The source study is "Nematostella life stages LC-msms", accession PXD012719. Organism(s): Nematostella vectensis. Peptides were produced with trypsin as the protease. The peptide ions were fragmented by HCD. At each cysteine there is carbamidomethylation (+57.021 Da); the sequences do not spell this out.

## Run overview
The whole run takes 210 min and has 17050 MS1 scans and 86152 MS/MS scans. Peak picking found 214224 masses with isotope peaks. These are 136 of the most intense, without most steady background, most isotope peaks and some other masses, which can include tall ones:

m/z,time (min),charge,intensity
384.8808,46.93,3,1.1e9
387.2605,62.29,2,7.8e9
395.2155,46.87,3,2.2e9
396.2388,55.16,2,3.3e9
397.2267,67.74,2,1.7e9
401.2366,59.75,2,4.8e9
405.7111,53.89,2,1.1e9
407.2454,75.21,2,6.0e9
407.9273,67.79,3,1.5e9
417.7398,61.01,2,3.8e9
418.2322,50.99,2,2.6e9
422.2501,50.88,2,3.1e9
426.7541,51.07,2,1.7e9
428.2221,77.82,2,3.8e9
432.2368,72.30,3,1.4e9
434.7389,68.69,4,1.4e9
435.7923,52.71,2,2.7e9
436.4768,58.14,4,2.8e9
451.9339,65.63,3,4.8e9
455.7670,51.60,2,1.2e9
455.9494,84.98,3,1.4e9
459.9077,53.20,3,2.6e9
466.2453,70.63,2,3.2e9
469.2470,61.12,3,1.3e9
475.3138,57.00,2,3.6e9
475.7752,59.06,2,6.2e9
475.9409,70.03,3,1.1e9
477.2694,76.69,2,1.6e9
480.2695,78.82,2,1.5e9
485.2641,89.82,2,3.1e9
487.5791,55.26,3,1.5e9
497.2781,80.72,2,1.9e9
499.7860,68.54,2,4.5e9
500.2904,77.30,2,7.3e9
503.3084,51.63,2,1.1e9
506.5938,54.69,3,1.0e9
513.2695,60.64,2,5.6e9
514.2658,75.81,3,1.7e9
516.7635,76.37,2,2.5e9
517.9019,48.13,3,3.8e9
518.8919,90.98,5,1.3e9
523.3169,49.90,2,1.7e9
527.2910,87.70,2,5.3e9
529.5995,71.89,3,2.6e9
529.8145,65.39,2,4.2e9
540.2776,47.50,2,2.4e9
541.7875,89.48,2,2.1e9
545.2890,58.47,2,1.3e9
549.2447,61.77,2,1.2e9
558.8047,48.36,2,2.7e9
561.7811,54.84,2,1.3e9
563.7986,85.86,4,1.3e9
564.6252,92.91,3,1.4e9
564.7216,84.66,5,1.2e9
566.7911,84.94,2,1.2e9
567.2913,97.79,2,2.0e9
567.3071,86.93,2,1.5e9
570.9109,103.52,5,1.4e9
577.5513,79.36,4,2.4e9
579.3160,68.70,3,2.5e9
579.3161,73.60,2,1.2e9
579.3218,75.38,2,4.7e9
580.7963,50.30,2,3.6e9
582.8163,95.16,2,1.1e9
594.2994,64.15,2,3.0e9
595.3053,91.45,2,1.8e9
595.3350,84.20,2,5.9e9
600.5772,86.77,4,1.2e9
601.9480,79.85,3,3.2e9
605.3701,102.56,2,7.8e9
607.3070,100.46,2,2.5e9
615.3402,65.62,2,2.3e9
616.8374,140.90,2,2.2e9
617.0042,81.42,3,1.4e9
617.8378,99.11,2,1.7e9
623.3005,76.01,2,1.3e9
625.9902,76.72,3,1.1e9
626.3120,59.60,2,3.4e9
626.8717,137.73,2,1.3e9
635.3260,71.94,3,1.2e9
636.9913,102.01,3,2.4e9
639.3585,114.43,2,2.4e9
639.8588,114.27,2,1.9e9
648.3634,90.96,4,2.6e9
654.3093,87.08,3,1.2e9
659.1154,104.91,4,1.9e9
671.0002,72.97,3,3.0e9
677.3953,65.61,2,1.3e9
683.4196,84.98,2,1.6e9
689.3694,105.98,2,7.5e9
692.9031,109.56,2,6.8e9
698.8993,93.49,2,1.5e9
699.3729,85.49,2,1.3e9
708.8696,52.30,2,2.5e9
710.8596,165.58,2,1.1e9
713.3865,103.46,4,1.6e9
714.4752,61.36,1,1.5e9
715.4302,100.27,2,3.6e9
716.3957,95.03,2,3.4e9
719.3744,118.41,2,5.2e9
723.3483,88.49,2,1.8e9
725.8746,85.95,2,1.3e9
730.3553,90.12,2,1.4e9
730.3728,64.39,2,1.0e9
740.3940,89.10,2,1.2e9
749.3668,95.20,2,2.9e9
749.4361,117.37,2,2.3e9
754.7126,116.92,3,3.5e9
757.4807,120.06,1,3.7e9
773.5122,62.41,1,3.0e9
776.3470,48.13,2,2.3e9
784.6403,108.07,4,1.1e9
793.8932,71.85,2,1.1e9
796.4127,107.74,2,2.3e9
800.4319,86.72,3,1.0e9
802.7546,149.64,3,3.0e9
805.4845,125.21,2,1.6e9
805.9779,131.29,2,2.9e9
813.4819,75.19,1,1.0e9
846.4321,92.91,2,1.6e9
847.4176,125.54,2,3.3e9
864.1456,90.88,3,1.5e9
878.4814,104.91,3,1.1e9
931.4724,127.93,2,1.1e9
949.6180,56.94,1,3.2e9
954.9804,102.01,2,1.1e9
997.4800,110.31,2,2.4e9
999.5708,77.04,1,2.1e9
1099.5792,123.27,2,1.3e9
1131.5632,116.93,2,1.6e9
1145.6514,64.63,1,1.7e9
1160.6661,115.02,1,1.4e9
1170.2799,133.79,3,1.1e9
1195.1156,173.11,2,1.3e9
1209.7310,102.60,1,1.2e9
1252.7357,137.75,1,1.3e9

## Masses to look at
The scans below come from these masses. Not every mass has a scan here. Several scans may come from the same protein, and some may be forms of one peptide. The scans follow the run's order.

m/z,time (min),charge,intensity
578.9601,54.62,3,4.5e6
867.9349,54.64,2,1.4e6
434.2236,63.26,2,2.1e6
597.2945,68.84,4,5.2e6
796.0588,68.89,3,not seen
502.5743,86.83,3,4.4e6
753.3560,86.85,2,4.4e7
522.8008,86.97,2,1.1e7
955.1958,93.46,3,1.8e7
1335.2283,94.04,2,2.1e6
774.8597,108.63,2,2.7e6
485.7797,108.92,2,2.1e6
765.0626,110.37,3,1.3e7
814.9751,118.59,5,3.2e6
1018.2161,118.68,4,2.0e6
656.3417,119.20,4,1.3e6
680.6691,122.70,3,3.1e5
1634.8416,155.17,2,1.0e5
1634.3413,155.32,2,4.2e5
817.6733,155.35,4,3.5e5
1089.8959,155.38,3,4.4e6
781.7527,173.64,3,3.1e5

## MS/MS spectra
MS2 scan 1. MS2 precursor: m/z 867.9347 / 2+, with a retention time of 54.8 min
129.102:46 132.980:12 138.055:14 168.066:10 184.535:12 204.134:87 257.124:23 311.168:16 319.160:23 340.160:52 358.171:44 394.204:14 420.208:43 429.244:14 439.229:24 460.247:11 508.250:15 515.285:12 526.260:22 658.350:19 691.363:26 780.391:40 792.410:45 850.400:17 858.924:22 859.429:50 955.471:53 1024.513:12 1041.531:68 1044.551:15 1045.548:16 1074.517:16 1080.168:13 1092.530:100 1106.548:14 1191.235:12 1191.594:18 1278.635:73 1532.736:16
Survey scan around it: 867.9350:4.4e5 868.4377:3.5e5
Assigned peaks: y2 (204.13), y3 (319.16), y4 (420.21), y7 (691.36), y8 (792.41), y9 (955.47), y10 (1092.53), y11 (1191.59), y12 (1278.64), b3 (257.12), b4 (358.17), b8 (780.39), y1-H2O (129.10), y5-H2O (515.29), y10-H2O (1074.52), b4-H2O (340.16), b5-H2O (439.23), b6-H2O (526.26), p-H2O²⁺ (858.92), p-NH3²⁺ (859.43)
Potential peptides:
1. AGQTVSVHYTGTLTDGK, probability 99%

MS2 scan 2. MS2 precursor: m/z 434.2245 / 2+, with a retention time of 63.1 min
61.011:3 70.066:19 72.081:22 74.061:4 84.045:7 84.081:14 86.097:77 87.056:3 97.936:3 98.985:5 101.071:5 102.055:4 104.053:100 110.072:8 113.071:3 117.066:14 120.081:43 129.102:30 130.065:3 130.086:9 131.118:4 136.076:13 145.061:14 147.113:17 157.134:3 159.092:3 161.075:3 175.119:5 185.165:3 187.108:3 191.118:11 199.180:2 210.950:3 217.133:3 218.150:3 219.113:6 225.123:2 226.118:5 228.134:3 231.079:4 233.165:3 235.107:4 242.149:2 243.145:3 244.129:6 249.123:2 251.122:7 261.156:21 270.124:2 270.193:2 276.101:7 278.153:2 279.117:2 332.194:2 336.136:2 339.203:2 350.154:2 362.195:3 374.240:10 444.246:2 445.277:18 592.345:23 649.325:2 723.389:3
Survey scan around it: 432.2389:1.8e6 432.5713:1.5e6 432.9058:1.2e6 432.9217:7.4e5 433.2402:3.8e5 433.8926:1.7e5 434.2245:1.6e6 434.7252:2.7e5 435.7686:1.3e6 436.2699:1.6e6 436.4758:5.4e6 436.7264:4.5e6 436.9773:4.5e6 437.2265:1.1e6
Assigned peaks: y1 (147.11), y2 (261.16), y3 (374.24), y4 (445.28), y5 (592.35), y6 (723.39), y6²⁺ (362.20), b2 (145.06), b3 (276.10), y1-H2O (129.10), y1-NH3 (130.09), y2-H2O (243.15), y2-NH3 (244.13), a2 (117.07), internal FA-CO (191.12), internal FA (219.11), internal LN (228.13), internal MF-CO (251.12), internal MF (279.12), internal FAL (332.19), internal GMF (336.14), internal MFA (350.15), immonium K-NH3 (84.08), immonium L/I (86.10), immonium N (87.06), immonium M (104.05), immonium F (120.08)
Potential peptides:
1. SGMFALNK, probability 99%

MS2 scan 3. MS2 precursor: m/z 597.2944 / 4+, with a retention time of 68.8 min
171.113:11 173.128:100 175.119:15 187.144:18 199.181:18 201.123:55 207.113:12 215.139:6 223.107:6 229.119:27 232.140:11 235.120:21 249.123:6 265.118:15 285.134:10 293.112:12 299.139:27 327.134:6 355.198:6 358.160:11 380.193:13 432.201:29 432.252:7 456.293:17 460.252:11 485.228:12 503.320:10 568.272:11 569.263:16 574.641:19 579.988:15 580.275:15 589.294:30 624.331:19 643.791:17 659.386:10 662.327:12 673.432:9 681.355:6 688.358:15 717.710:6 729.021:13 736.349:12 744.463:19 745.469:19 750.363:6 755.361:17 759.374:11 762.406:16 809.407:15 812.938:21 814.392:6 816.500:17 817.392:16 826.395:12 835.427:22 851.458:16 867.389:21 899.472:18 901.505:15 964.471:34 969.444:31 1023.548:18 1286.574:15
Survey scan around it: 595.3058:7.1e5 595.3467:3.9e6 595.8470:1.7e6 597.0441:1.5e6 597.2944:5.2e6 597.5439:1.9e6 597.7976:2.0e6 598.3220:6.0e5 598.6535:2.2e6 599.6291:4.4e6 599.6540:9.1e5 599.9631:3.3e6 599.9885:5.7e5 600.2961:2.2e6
Assigned peaks: y1 (175.12), y3 (432.20), y4 (569.26), y4²⁺ (285.13), y6 (755.36), y7 (826.40), y11 (1286.57), y11²⁺ (643.79), y14²⁺ (817.39), y19³⁺ (729.02), b2 (201.12), a2 (173.13)
Potential peptides:
1. TVTIEAHPHLPMTMASVHPCR with an M+1 precursor, probability 90%

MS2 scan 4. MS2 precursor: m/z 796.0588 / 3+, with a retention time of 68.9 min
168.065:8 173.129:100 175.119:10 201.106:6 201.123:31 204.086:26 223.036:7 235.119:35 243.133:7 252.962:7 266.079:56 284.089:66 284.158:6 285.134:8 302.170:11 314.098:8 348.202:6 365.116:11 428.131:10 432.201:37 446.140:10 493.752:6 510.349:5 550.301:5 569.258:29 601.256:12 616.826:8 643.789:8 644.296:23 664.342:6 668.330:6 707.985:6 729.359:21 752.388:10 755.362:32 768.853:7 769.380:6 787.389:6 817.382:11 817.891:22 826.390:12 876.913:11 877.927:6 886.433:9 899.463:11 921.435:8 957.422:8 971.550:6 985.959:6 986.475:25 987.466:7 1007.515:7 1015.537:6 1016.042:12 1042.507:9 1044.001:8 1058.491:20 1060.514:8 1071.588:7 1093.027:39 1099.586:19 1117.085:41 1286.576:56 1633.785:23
Assigned peaks: y1 (175.12), y3 (432.20), y4 (569.26), y4²⁺ (285.13), y5 (668.33), y6 (755.36), y7 (826.39), y8 (957.42), y9 (1058.49), y11 (1286.58), y11²⁺ (643.79), y13²⁺ (768.85), y14 (1633.79), y14²⁺ (817.38), y16²⁺ (921.44), y17²⁺ (985.96), y18²⁺ (1042.51), y19²⁺ (1093.03), b2 (201.12), b3 (302.17), b7 (752.39), b9²⁺ (493.75), b10 (1099.59), b10²⁺ (550.30), b12²⁺ (664.34), y15-H2O²⁺ (876.91), b3-H2O (284.16), a2 (173.13), a10 (1071.59), internal HP (235.12), internal IE (243.13), internal PHL (348.20), y11²⁺ M+1 (644.30), y14²⁺ M+1 (817.89)
Potential peptides:
1. TVTIEAHPHLPMTMASVHPCR with an M+1 precursor, probability 99%

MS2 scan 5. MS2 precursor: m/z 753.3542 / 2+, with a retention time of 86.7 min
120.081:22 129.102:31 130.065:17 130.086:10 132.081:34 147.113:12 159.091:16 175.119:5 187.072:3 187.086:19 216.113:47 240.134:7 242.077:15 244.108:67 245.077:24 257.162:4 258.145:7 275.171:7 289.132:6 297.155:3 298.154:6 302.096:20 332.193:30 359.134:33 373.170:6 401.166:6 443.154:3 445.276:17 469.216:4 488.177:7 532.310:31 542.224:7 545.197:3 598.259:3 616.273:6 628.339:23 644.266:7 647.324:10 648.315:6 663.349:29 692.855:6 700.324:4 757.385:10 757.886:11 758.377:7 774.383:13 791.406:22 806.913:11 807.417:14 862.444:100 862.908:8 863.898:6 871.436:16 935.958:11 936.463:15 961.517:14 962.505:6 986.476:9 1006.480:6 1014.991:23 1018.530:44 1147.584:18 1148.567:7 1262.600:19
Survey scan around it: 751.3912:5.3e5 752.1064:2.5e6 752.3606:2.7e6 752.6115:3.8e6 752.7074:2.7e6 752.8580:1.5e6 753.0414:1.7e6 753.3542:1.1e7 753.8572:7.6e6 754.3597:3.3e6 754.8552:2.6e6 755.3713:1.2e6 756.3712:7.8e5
Assigned peaks: y1 (147.11), y2 (275.17), y3 (332.19), y4 (445.28), y5 (532.31), y6 (663.35), y7 (791.41), y8 (862.44), y9 (961.52), y10 (1018.53), y11 (1147.58), y12 (1262.60), b2 (244.11), b3 (359.13), b4 (488.18), b5 (545.20), b6 (644.27), y1-H2O (129.10), y1-NH3 (130.09), y2-H2O (257.16), y2-NH3 (258.15), y7-NH3 (774.38), a2 (216.11), a6 (616.27), internal EG (187.07), internal DE (245.08), internal DEG (302.10), internal DEGV (401.17), immonium W (159.09)
Potential peptides:
1. GWDEGVAQMSLGQK, probability 99%

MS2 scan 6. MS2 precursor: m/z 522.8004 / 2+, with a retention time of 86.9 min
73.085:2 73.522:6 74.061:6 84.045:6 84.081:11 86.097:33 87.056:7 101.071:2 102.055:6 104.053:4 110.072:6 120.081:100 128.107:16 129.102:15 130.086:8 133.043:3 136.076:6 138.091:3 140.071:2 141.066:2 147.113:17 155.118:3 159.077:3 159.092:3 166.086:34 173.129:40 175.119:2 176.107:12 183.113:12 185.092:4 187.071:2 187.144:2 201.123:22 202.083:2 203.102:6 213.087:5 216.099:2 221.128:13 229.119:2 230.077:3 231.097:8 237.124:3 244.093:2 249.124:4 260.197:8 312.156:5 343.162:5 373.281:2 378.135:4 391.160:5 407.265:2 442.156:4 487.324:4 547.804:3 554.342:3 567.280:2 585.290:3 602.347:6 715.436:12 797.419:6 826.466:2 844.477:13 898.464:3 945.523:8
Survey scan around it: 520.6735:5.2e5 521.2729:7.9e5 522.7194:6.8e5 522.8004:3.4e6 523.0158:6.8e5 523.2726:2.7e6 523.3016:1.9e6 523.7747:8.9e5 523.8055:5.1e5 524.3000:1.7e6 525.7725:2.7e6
Assigned peaks: y1 (147.11), y2 (260.20), y3 (373.28), y4 (487.32), y5 (602.35), y6 (715.44), y7 (844.48), y8 (945.52), b2 (201.12), y1-H2O (129.10), y1-NH3 (130.09), y7-H2O (826.47), b2-H2O (183.11), b3-H2O (312.16), a2 (173.13), internal LDN (343.16), immonium T (74.06), immonium E-H2O (84.05), immonium K-NH3 (84.08), immonium L/I (86.10), immonium N (87.06), immonium E (102.06)
Potential peptides:
1. VTELDNLLK, probability 99%

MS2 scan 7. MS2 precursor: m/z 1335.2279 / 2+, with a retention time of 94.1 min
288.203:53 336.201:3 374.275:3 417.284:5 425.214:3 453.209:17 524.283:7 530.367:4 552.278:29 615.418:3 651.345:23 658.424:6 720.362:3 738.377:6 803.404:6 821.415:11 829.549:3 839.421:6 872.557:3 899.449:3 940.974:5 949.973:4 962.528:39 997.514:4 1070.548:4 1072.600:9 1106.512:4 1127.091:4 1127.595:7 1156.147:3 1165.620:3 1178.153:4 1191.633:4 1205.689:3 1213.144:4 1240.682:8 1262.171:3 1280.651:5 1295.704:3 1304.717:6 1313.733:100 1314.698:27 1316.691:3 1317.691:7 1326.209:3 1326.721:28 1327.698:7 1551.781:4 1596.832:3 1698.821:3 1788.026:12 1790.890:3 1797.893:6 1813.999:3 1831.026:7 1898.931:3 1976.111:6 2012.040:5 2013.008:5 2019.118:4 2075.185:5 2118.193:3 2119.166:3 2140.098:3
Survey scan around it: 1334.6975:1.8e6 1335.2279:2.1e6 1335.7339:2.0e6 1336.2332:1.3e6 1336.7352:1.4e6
Assigned peaks: -
Potential peptides: no confident match

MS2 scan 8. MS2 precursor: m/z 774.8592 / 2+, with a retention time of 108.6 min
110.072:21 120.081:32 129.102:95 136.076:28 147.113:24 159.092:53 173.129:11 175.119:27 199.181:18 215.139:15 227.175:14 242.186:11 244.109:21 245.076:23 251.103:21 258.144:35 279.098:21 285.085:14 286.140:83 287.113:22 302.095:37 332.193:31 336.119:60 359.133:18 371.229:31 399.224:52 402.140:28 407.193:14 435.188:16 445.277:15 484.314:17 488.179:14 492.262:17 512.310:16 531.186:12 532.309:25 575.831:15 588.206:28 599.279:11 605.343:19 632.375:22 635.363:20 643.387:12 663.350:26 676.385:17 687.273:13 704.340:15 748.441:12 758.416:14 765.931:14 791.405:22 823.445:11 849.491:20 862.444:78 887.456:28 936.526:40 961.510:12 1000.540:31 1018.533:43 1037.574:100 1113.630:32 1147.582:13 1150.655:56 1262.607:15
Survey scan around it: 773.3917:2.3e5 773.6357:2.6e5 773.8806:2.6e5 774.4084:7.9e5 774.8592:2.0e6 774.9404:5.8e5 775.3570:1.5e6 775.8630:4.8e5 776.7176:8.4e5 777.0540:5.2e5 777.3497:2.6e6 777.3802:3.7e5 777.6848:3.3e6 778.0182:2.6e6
Against scan 5, this peptide measures about 43.01 Da heavier. The peaks in common include that scan's y5, y6, y7, y8, y9, y10, y11 and y12. Shifted by that mass: scan 5's b2 to 287.11, b3 to 402.14, b4 to 531.19, b5 to 588.21, b6 to 687.27.
Assigned peaks: y1 (147.11), y3 (332.19), y4 (445.28), y5 (532.31), y6 (663.35), y7 (791.41), y8 (862.44), y9 (961.51), y10 (1018.53), y11 (1147.58), y12 (1262.61), b2 (287.11), b3 (402.14), b4 (531.19), b5 (588.21), b6 (687.27), y1-H2O (129.10), y2-NH3 (258.14), internal EGV (286.14), internal WDEG (488.18), immonium W (159.09)
Potential peptides:
1. [Carbamyl]-GWDEGVAQMSLGQK, probability 85%

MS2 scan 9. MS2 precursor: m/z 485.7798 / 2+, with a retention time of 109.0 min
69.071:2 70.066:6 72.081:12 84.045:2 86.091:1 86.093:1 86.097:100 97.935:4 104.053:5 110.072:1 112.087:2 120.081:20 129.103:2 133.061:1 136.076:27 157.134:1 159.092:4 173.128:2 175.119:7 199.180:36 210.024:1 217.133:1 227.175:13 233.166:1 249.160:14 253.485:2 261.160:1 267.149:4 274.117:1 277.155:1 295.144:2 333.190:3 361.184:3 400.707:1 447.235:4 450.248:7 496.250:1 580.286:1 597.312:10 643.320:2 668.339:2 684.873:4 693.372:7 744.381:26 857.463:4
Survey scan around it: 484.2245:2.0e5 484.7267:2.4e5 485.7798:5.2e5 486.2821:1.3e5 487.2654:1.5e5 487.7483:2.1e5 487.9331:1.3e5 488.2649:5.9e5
Assigned peaks: y1 (175.12), y3 (450.25), y4 (597.31), y5 (744.38), y6 (857.46), b2 (227.18), y4-NH3 (580.29), a2 (199.18), internal LF-CO (233.17), internal LF (261.16), internal FF-CO (267.15), internal FF (295.14), immonium Q-NH3 (84.05), immonium L/I (86.10), immonium R-NH3 (112.09), immonium F (120.08)
Potential peptides:
1. ILFFFQR, probability 99%

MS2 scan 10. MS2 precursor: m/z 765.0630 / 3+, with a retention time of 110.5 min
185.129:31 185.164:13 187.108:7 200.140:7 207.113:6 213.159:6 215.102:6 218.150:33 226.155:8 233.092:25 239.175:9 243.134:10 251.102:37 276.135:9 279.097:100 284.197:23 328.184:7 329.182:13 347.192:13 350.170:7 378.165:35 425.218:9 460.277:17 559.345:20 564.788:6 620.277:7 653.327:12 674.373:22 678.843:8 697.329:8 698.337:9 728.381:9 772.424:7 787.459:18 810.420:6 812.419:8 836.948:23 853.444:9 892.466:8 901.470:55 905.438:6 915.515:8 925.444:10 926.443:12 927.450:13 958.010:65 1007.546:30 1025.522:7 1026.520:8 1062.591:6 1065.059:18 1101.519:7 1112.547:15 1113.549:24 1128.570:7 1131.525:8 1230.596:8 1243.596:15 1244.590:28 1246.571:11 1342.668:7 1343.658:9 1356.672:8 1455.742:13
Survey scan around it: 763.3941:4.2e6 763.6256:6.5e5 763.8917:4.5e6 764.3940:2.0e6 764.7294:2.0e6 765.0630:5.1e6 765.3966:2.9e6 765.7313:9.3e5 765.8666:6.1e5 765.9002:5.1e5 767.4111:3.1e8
Assigned peaks: -
Potential peptides: none found

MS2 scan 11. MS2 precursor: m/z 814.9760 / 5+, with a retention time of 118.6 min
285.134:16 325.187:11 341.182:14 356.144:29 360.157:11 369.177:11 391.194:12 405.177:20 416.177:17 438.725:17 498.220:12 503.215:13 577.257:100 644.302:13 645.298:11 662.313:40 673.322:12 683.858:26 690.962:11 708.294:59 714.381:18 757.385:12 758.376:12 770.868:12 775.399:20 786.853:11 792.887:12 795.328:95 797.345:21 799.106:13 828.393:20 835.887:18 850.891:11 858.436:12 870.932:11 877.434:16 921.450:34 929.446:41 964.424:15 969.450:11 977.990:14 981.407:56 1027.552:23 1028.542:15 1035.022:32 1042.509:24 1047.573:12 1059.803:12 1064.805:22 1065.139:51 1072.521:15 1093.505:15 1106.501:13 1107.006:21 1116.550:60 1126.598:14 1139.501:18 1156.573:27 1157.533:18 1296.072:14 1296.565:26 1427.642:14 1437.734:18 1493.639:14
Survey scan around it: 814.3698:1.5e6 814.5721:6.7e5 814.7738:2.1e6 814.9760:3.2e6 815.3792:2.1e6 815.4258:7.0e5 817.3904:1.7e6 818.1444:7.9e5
Assigned peaks: y3 (391.19), y5 (577.26), y6 (708.29), y7 (795.33), y8 (981.41), y12 (1493.64), y22²⁺ (1296.07), y27³⁺ (1064.81), b3 (405.18), b6 (662.31), b7 (775.40), y4-NH3 (503.22), b6-H2O (644.30), b7-H2O (757.39), b7-NH3 (758.38), b8-H2O (858.44), internal PEE (356.14), internal QETG (416.18), internal PEEFVA (673.32), y27³⁺ M+1 (1065.14), y22²⁺ M+1 (1296.57)
Potential peptides:
1. FQETGVITPEEFVAAGDHLVHHCPTWQWSMGEESR with an M+3 precursor, probability 90%

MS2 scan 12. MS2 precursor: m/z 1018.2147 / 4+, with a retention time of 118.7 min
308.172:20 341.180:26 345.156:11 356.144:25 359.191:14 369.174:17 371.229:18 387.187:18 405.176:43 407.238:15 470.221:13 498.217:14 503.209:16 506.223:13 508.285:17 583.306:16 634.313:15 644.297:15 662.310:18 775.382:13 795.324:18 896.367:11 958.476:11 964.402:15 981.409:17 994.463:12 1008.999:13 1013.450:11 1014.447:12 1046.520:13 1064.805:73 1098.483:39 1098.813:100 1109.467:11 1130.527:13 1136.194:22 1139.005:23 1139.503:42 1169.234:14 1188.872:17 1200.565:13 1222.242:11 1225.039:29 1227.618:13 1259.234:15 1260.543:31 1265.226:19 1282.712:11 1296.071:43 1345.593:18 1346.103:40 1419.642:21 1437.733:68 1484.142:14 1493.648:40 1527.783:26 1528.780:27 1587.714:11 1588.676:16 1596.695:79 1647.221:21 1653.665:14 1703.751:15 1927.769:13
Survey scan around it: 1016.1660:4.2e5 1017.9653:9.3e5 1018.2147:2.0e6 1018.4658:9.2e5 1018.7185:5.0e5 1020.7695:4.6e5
Assigned peaks: y7 (795.32), y8 (981.41), y9 (1109.47), y12 (1493.65), y13 (1653.67), y15 (1927.77), y15²⁺ (964.40), y18²⁺ (1139.01), y20²⁺ (1225.04), y21²⁺ (1260.54), y22²⁺ (1296.07), y23²⁺ (1345.59), y27²⁺ (1596.70), y27³⁺ (1064.81), y28²⁺ (1647.22), y28³⁺ (1098.48), y29²⁺ (1703.75), y29³⁺ (1136.19), b3 (405.18), b4 (506.22), b6 (662.31), y4-NH3 (503.21), y27-H2O²⁺ (1587.71), b6-H2O (644.30), p-NH3⁴⁺ (1013.45), internal PEE (356.14), internal TGVI (371.23), internal ETGV (387.19), y28³⁺ M+1 (1098.81), y18²⁺ M+1 (1139.50), y23²⁺ M+1 (1346.10)
Potential peptides:
1. FQETGVITPEEFVAAGDHLVHHCPTWQWSMGEESR with an M+2 precursor, probability 90%

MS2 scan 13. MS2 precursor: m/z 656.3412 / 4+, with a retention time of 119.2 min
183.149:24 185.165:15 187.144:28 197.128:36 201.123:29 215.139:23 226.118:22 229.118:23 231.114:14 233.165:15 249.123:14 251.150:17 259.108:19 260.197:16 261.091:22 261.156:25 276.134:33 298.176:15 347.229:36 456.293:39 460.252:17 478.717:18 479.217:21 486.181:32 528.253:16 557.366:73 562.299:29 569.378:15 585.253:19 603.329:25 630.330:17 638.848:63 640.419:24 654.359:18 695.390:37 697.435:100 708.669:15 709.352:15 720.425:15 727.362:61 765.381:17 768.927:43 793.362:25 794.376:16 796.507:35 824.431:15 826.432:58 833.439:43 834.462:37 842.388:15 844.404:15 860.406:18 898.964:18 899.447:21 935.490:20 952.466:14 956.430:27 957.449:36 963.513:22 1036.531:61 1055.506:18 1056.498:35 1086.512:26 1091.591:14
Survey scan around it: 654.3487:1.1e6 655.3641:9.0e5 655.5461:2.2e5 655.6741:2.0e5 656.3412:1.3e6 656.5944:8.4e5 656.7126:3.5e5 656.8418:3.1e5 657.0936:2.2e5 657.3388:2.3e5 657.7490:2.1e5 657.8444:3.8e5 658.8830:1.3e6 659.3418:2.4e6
Assigned peaks: y2 (260.20), y3 (347.23), y5 (557.37), y6 (720.43), y8 (963.51), y10²⁺ (603.33), y11²⁺ (638.85), y12²⁺ (695.39), y13²⁺ (768.93), y14²⁺ (833.44), y15²⁺ (898.96), b7 (727.36), b8 (826.43), b10 (1086.51), b13²⁺ (709.35), y11-NH3²⁺ (630.33), internal PIS (298.18), internal PDGTD (486.18), internal PDGTDV (585.25)
Potential peptides:
1. KLPDGTDVMEFLANKENYPISLK, probability 99%

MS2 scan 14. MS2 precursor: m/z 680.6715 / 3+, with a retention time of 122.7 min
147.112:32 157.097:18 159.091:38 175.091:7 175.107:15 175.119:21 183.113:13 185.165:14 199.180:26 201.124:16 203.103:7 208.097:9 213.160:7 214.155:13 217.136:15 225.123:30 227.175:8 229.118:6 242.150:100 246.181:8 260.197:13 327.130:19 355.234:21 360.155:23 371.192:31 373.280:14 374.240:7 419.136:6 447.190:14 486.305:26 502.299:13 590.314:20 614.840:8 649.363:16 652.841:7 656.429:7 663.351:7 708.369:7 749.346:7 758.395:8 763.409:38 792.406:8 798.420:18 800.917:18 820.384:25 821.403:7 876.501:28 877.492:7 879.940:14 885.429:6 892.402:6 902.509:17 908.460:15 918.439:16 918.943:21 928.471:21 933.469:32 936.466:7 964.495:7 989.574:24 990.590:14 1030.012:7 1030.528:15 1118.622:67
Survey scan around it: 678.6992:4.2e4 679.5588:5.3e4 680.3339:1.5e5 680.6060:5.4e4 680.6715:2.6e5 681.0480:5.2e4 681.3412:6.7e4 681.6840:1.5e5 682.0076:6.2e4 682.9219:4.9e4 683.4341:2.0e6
Assigned peaks: y1 (147.11), y4 (374.24), y7 (749.35), y8 (820.38), y9 (933.47), b8 (892.40), immonium W (159.09)
Potential peptides:
1. FSWAQGTNTILADEMGLGK with an M+1 precursor, probability 85%

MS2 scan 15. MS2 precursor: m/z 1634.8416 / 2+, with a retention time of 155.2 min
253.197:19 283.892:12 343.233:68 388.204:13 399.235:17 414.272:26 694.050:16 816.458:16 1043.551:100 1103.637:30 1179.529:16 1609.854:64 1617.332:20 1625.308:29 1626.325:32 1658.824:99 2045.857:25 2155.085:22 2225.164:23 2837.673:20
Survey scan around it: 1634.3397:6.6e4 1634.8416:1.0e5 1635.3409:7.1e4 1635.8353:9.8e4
Assigned peaks: y3 (343.23), y4 (414.27), y11 (1103.64), y15 (1609.85), b3 (399.24), b9 (1043.55), b15 (1658.82)
Potential peptides:
1. RIETAPFLDACGEVVPFFDLLGSTAFAPVK with an M+1 precursor, probability 60%

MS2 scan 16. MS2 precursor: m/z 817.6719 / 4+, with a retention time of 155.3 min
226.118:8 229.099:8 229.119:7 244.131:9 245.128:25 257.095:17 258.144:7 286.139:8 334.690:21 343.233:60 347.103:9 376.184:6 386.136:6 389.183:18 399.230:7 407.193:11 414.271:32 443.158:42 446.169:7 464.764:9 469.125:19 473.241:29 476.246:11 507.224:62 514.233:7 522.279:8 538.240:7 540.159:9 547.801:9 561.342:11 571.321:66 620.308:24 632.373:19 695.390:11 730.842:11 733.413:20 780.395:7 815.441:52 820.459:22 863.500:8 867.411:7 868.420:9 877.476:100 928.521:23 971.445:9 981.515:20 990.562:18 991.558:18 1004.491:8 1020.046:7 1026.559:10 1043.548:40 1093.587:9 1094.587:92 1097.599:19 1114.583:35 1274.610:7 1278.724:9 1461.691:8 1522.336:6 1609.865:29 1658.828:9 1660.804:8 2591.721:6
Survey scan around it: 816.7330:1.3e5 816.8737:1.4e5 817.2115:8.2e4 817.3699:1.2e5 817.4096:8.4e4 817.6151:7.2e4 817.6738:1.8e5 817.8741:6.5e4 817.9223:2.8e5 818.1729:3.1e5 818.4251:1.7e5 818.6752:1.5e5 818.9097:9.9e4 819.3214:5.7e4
Assigned peaks: y3 (343.23), y4 (414.27), y5 (561.34), y6 (632.37), y7 (733.41), y8 (820.46), y9 (877.48), y10 (990.56), y15 (1609.87), b3 (399.23), b5 (571.32), b6²⁺ (334.69), b7 (815.44), b8 (928.52), b8²⁺ (464.76), b9 (1043.55), b9²⁺ (522.28), b10 (1114.58), b11 (1274.61), b13²⁺ (730.84), b14²⁺ (780.40), b15 (1658.83), internal LD (229.12), internal PF (245.13), internal LGS (258.14), internal GEV (286.14), internal DAC (347.10), internal FLD (376.18), internal STAF (407.19), internal CGEV (446.17), internal PFLD (473.24), internal PFFD (507.22), internal PFFDL (620.31), y10 M+1 (991.56)
Potential peptides:
1. RIETAPFLDACGEVVPFFDLLGSTAFAPVK, probability 99%

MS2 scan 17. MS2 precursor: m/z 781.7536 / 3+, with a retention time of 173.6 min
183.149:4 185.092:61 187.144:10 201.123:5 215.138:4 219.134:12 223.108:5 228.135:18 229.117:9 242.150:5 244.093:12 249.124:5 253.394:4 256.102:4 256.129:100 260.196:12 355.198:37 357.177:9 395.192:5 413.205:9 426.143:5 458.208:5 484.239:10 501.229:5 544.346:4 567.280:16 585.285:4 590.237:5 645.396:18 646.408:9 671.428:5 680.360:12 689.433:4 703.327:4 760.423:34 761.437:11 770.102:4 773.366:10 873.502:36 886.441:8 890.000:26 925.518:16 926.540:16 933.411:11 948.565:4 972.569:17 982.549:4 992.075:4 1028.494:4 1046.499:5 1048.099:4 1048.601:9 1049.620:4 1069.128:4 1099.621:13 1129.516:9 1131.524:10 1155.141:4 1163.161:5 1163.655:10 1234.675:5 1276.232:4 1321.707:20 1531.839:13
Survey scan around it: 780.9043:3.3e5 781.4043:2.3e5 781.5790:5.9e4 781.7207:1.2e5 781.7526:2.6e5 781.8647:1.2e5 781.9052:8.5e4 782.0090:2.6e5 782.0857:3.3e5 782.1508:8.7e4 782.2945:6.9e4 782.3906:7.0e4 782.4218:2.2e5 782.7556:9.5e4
Assigned peaks: -
Potential peptides: no peptide assigned

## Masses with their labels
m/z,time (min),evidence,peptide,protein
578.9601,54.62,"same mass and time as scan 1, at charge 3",AGQTVSVHYTGTLTDGK,peptidylprolyl isomerase (A7SY88)
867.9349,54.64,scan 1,AGQTVSVHYTGTLTDGK,peptidylprolyl isomerase (A7SY88)
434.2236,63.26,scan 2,SGMFALNK,Proteasome activator complex subunit 3 (A7RQX5)
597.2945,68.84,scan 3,TVTIEAHPHLPMTMASVHPCR with an M+1 precursor,Ubiquitin-like-conjugating enzyme ATG3 (A7RTE4)
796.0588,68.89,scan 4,TVTIEAHPHLPMTMASVHPCR with an M+1 precursor,Ubiquitin-like-conjugating enzyme ATG3 (A7RTE4)
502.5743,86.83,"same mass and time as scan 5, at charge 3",GWDEGVAQMSLGQK,peptidylprolyl isomerase (A7SY88)
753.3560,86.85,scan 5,GWDEGVAQMSLGQK,peptidylprolyl isomerase (A7SY88)
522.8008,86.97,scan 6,VTELDNLLK,Proteasome activator complex subunit 3 (A7RQX5)
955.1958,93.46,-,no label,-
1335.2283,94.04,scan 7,no label,-
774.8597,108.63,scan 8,[Carbamyl]-GWDEGVAQMSLGQK,peptidylprolyl isomerase (A7SY88)
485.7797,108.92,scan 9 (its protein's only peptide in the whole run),ILFFFQR,Uncharacterized protein (A7RMR4) (rests on one peptide)
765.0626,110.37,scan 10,no label,-
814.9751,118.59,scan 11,FQETGVITPEEFVAAGDHLVHHCPTWQWSMGEESR with an M+3 precursor,Ubiquitin-like-conjugating enzyme ATG3 (A7RTE4)
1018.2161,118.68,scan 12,FQETGVITPEEFVAAGDHLVHHCPTWQWSMGEESR with an M+2 precursor,Ubiquitin-like-conjugating enzyme ATG3 (A7RTE4)
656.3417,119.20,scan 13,KLPDGTDVMEFLANKENYPISLK,Trafficking protein particle complex subunit (A7RYC9)
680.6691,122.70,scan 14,FSWAQGTNTILADEMGLGK with an M+1 precursor,DNA helicase (A7S9J4)
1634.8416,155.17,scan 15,RIETAPFLDACGEVVPFFDLLGSTAFAPVK with an M+1 precursor (uncertain),"Glycolipid transfer protein domain-containing protein (A7S549), if the peptide is right"
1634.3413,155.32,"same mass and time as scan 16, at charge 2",RIETAPFLDACGEVVPFFDLLGSTAFAPVK,Glycolipid transfer protein domain-containing protein (A7S549)
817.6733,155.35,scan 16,RIETAPFLDACGEVVPFFDLLGSTAFAPVK,Glycolipid transfer protein domain-containing protein (A7S549)
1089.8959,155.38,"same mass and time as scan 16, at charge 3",RIETAPFLDACGEVVPFFDLLGSTAFAPVK,Glycolipid transfer protein domain-containing protein (A7S549)
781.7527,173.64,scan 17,no label,-

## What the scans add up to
- Scans 1, 5 and 8: 2 peptides of peptidylprolyl isomerase (NEMVEDRAFT_v1g137650, A7SY88). These scans cover residues 19-35 and 59-72 of its 100 residues.
- Scans 2 and 6: 2 peptides of Proteasome activator complex subunit 3 (NEMVEDRAFT_v1g180943, A7RQX5). These scans cover residues 29-45 of its 229 residues.
- Scans 3, 4, 11 and 12: 2 peptides of Ubiquitin-like-conjugating enzyme ATG3 (NEMVEDRAFT_v1g92892, A7RTE4). These scans cover residues 28-62 and 259-279 of its 328 residues.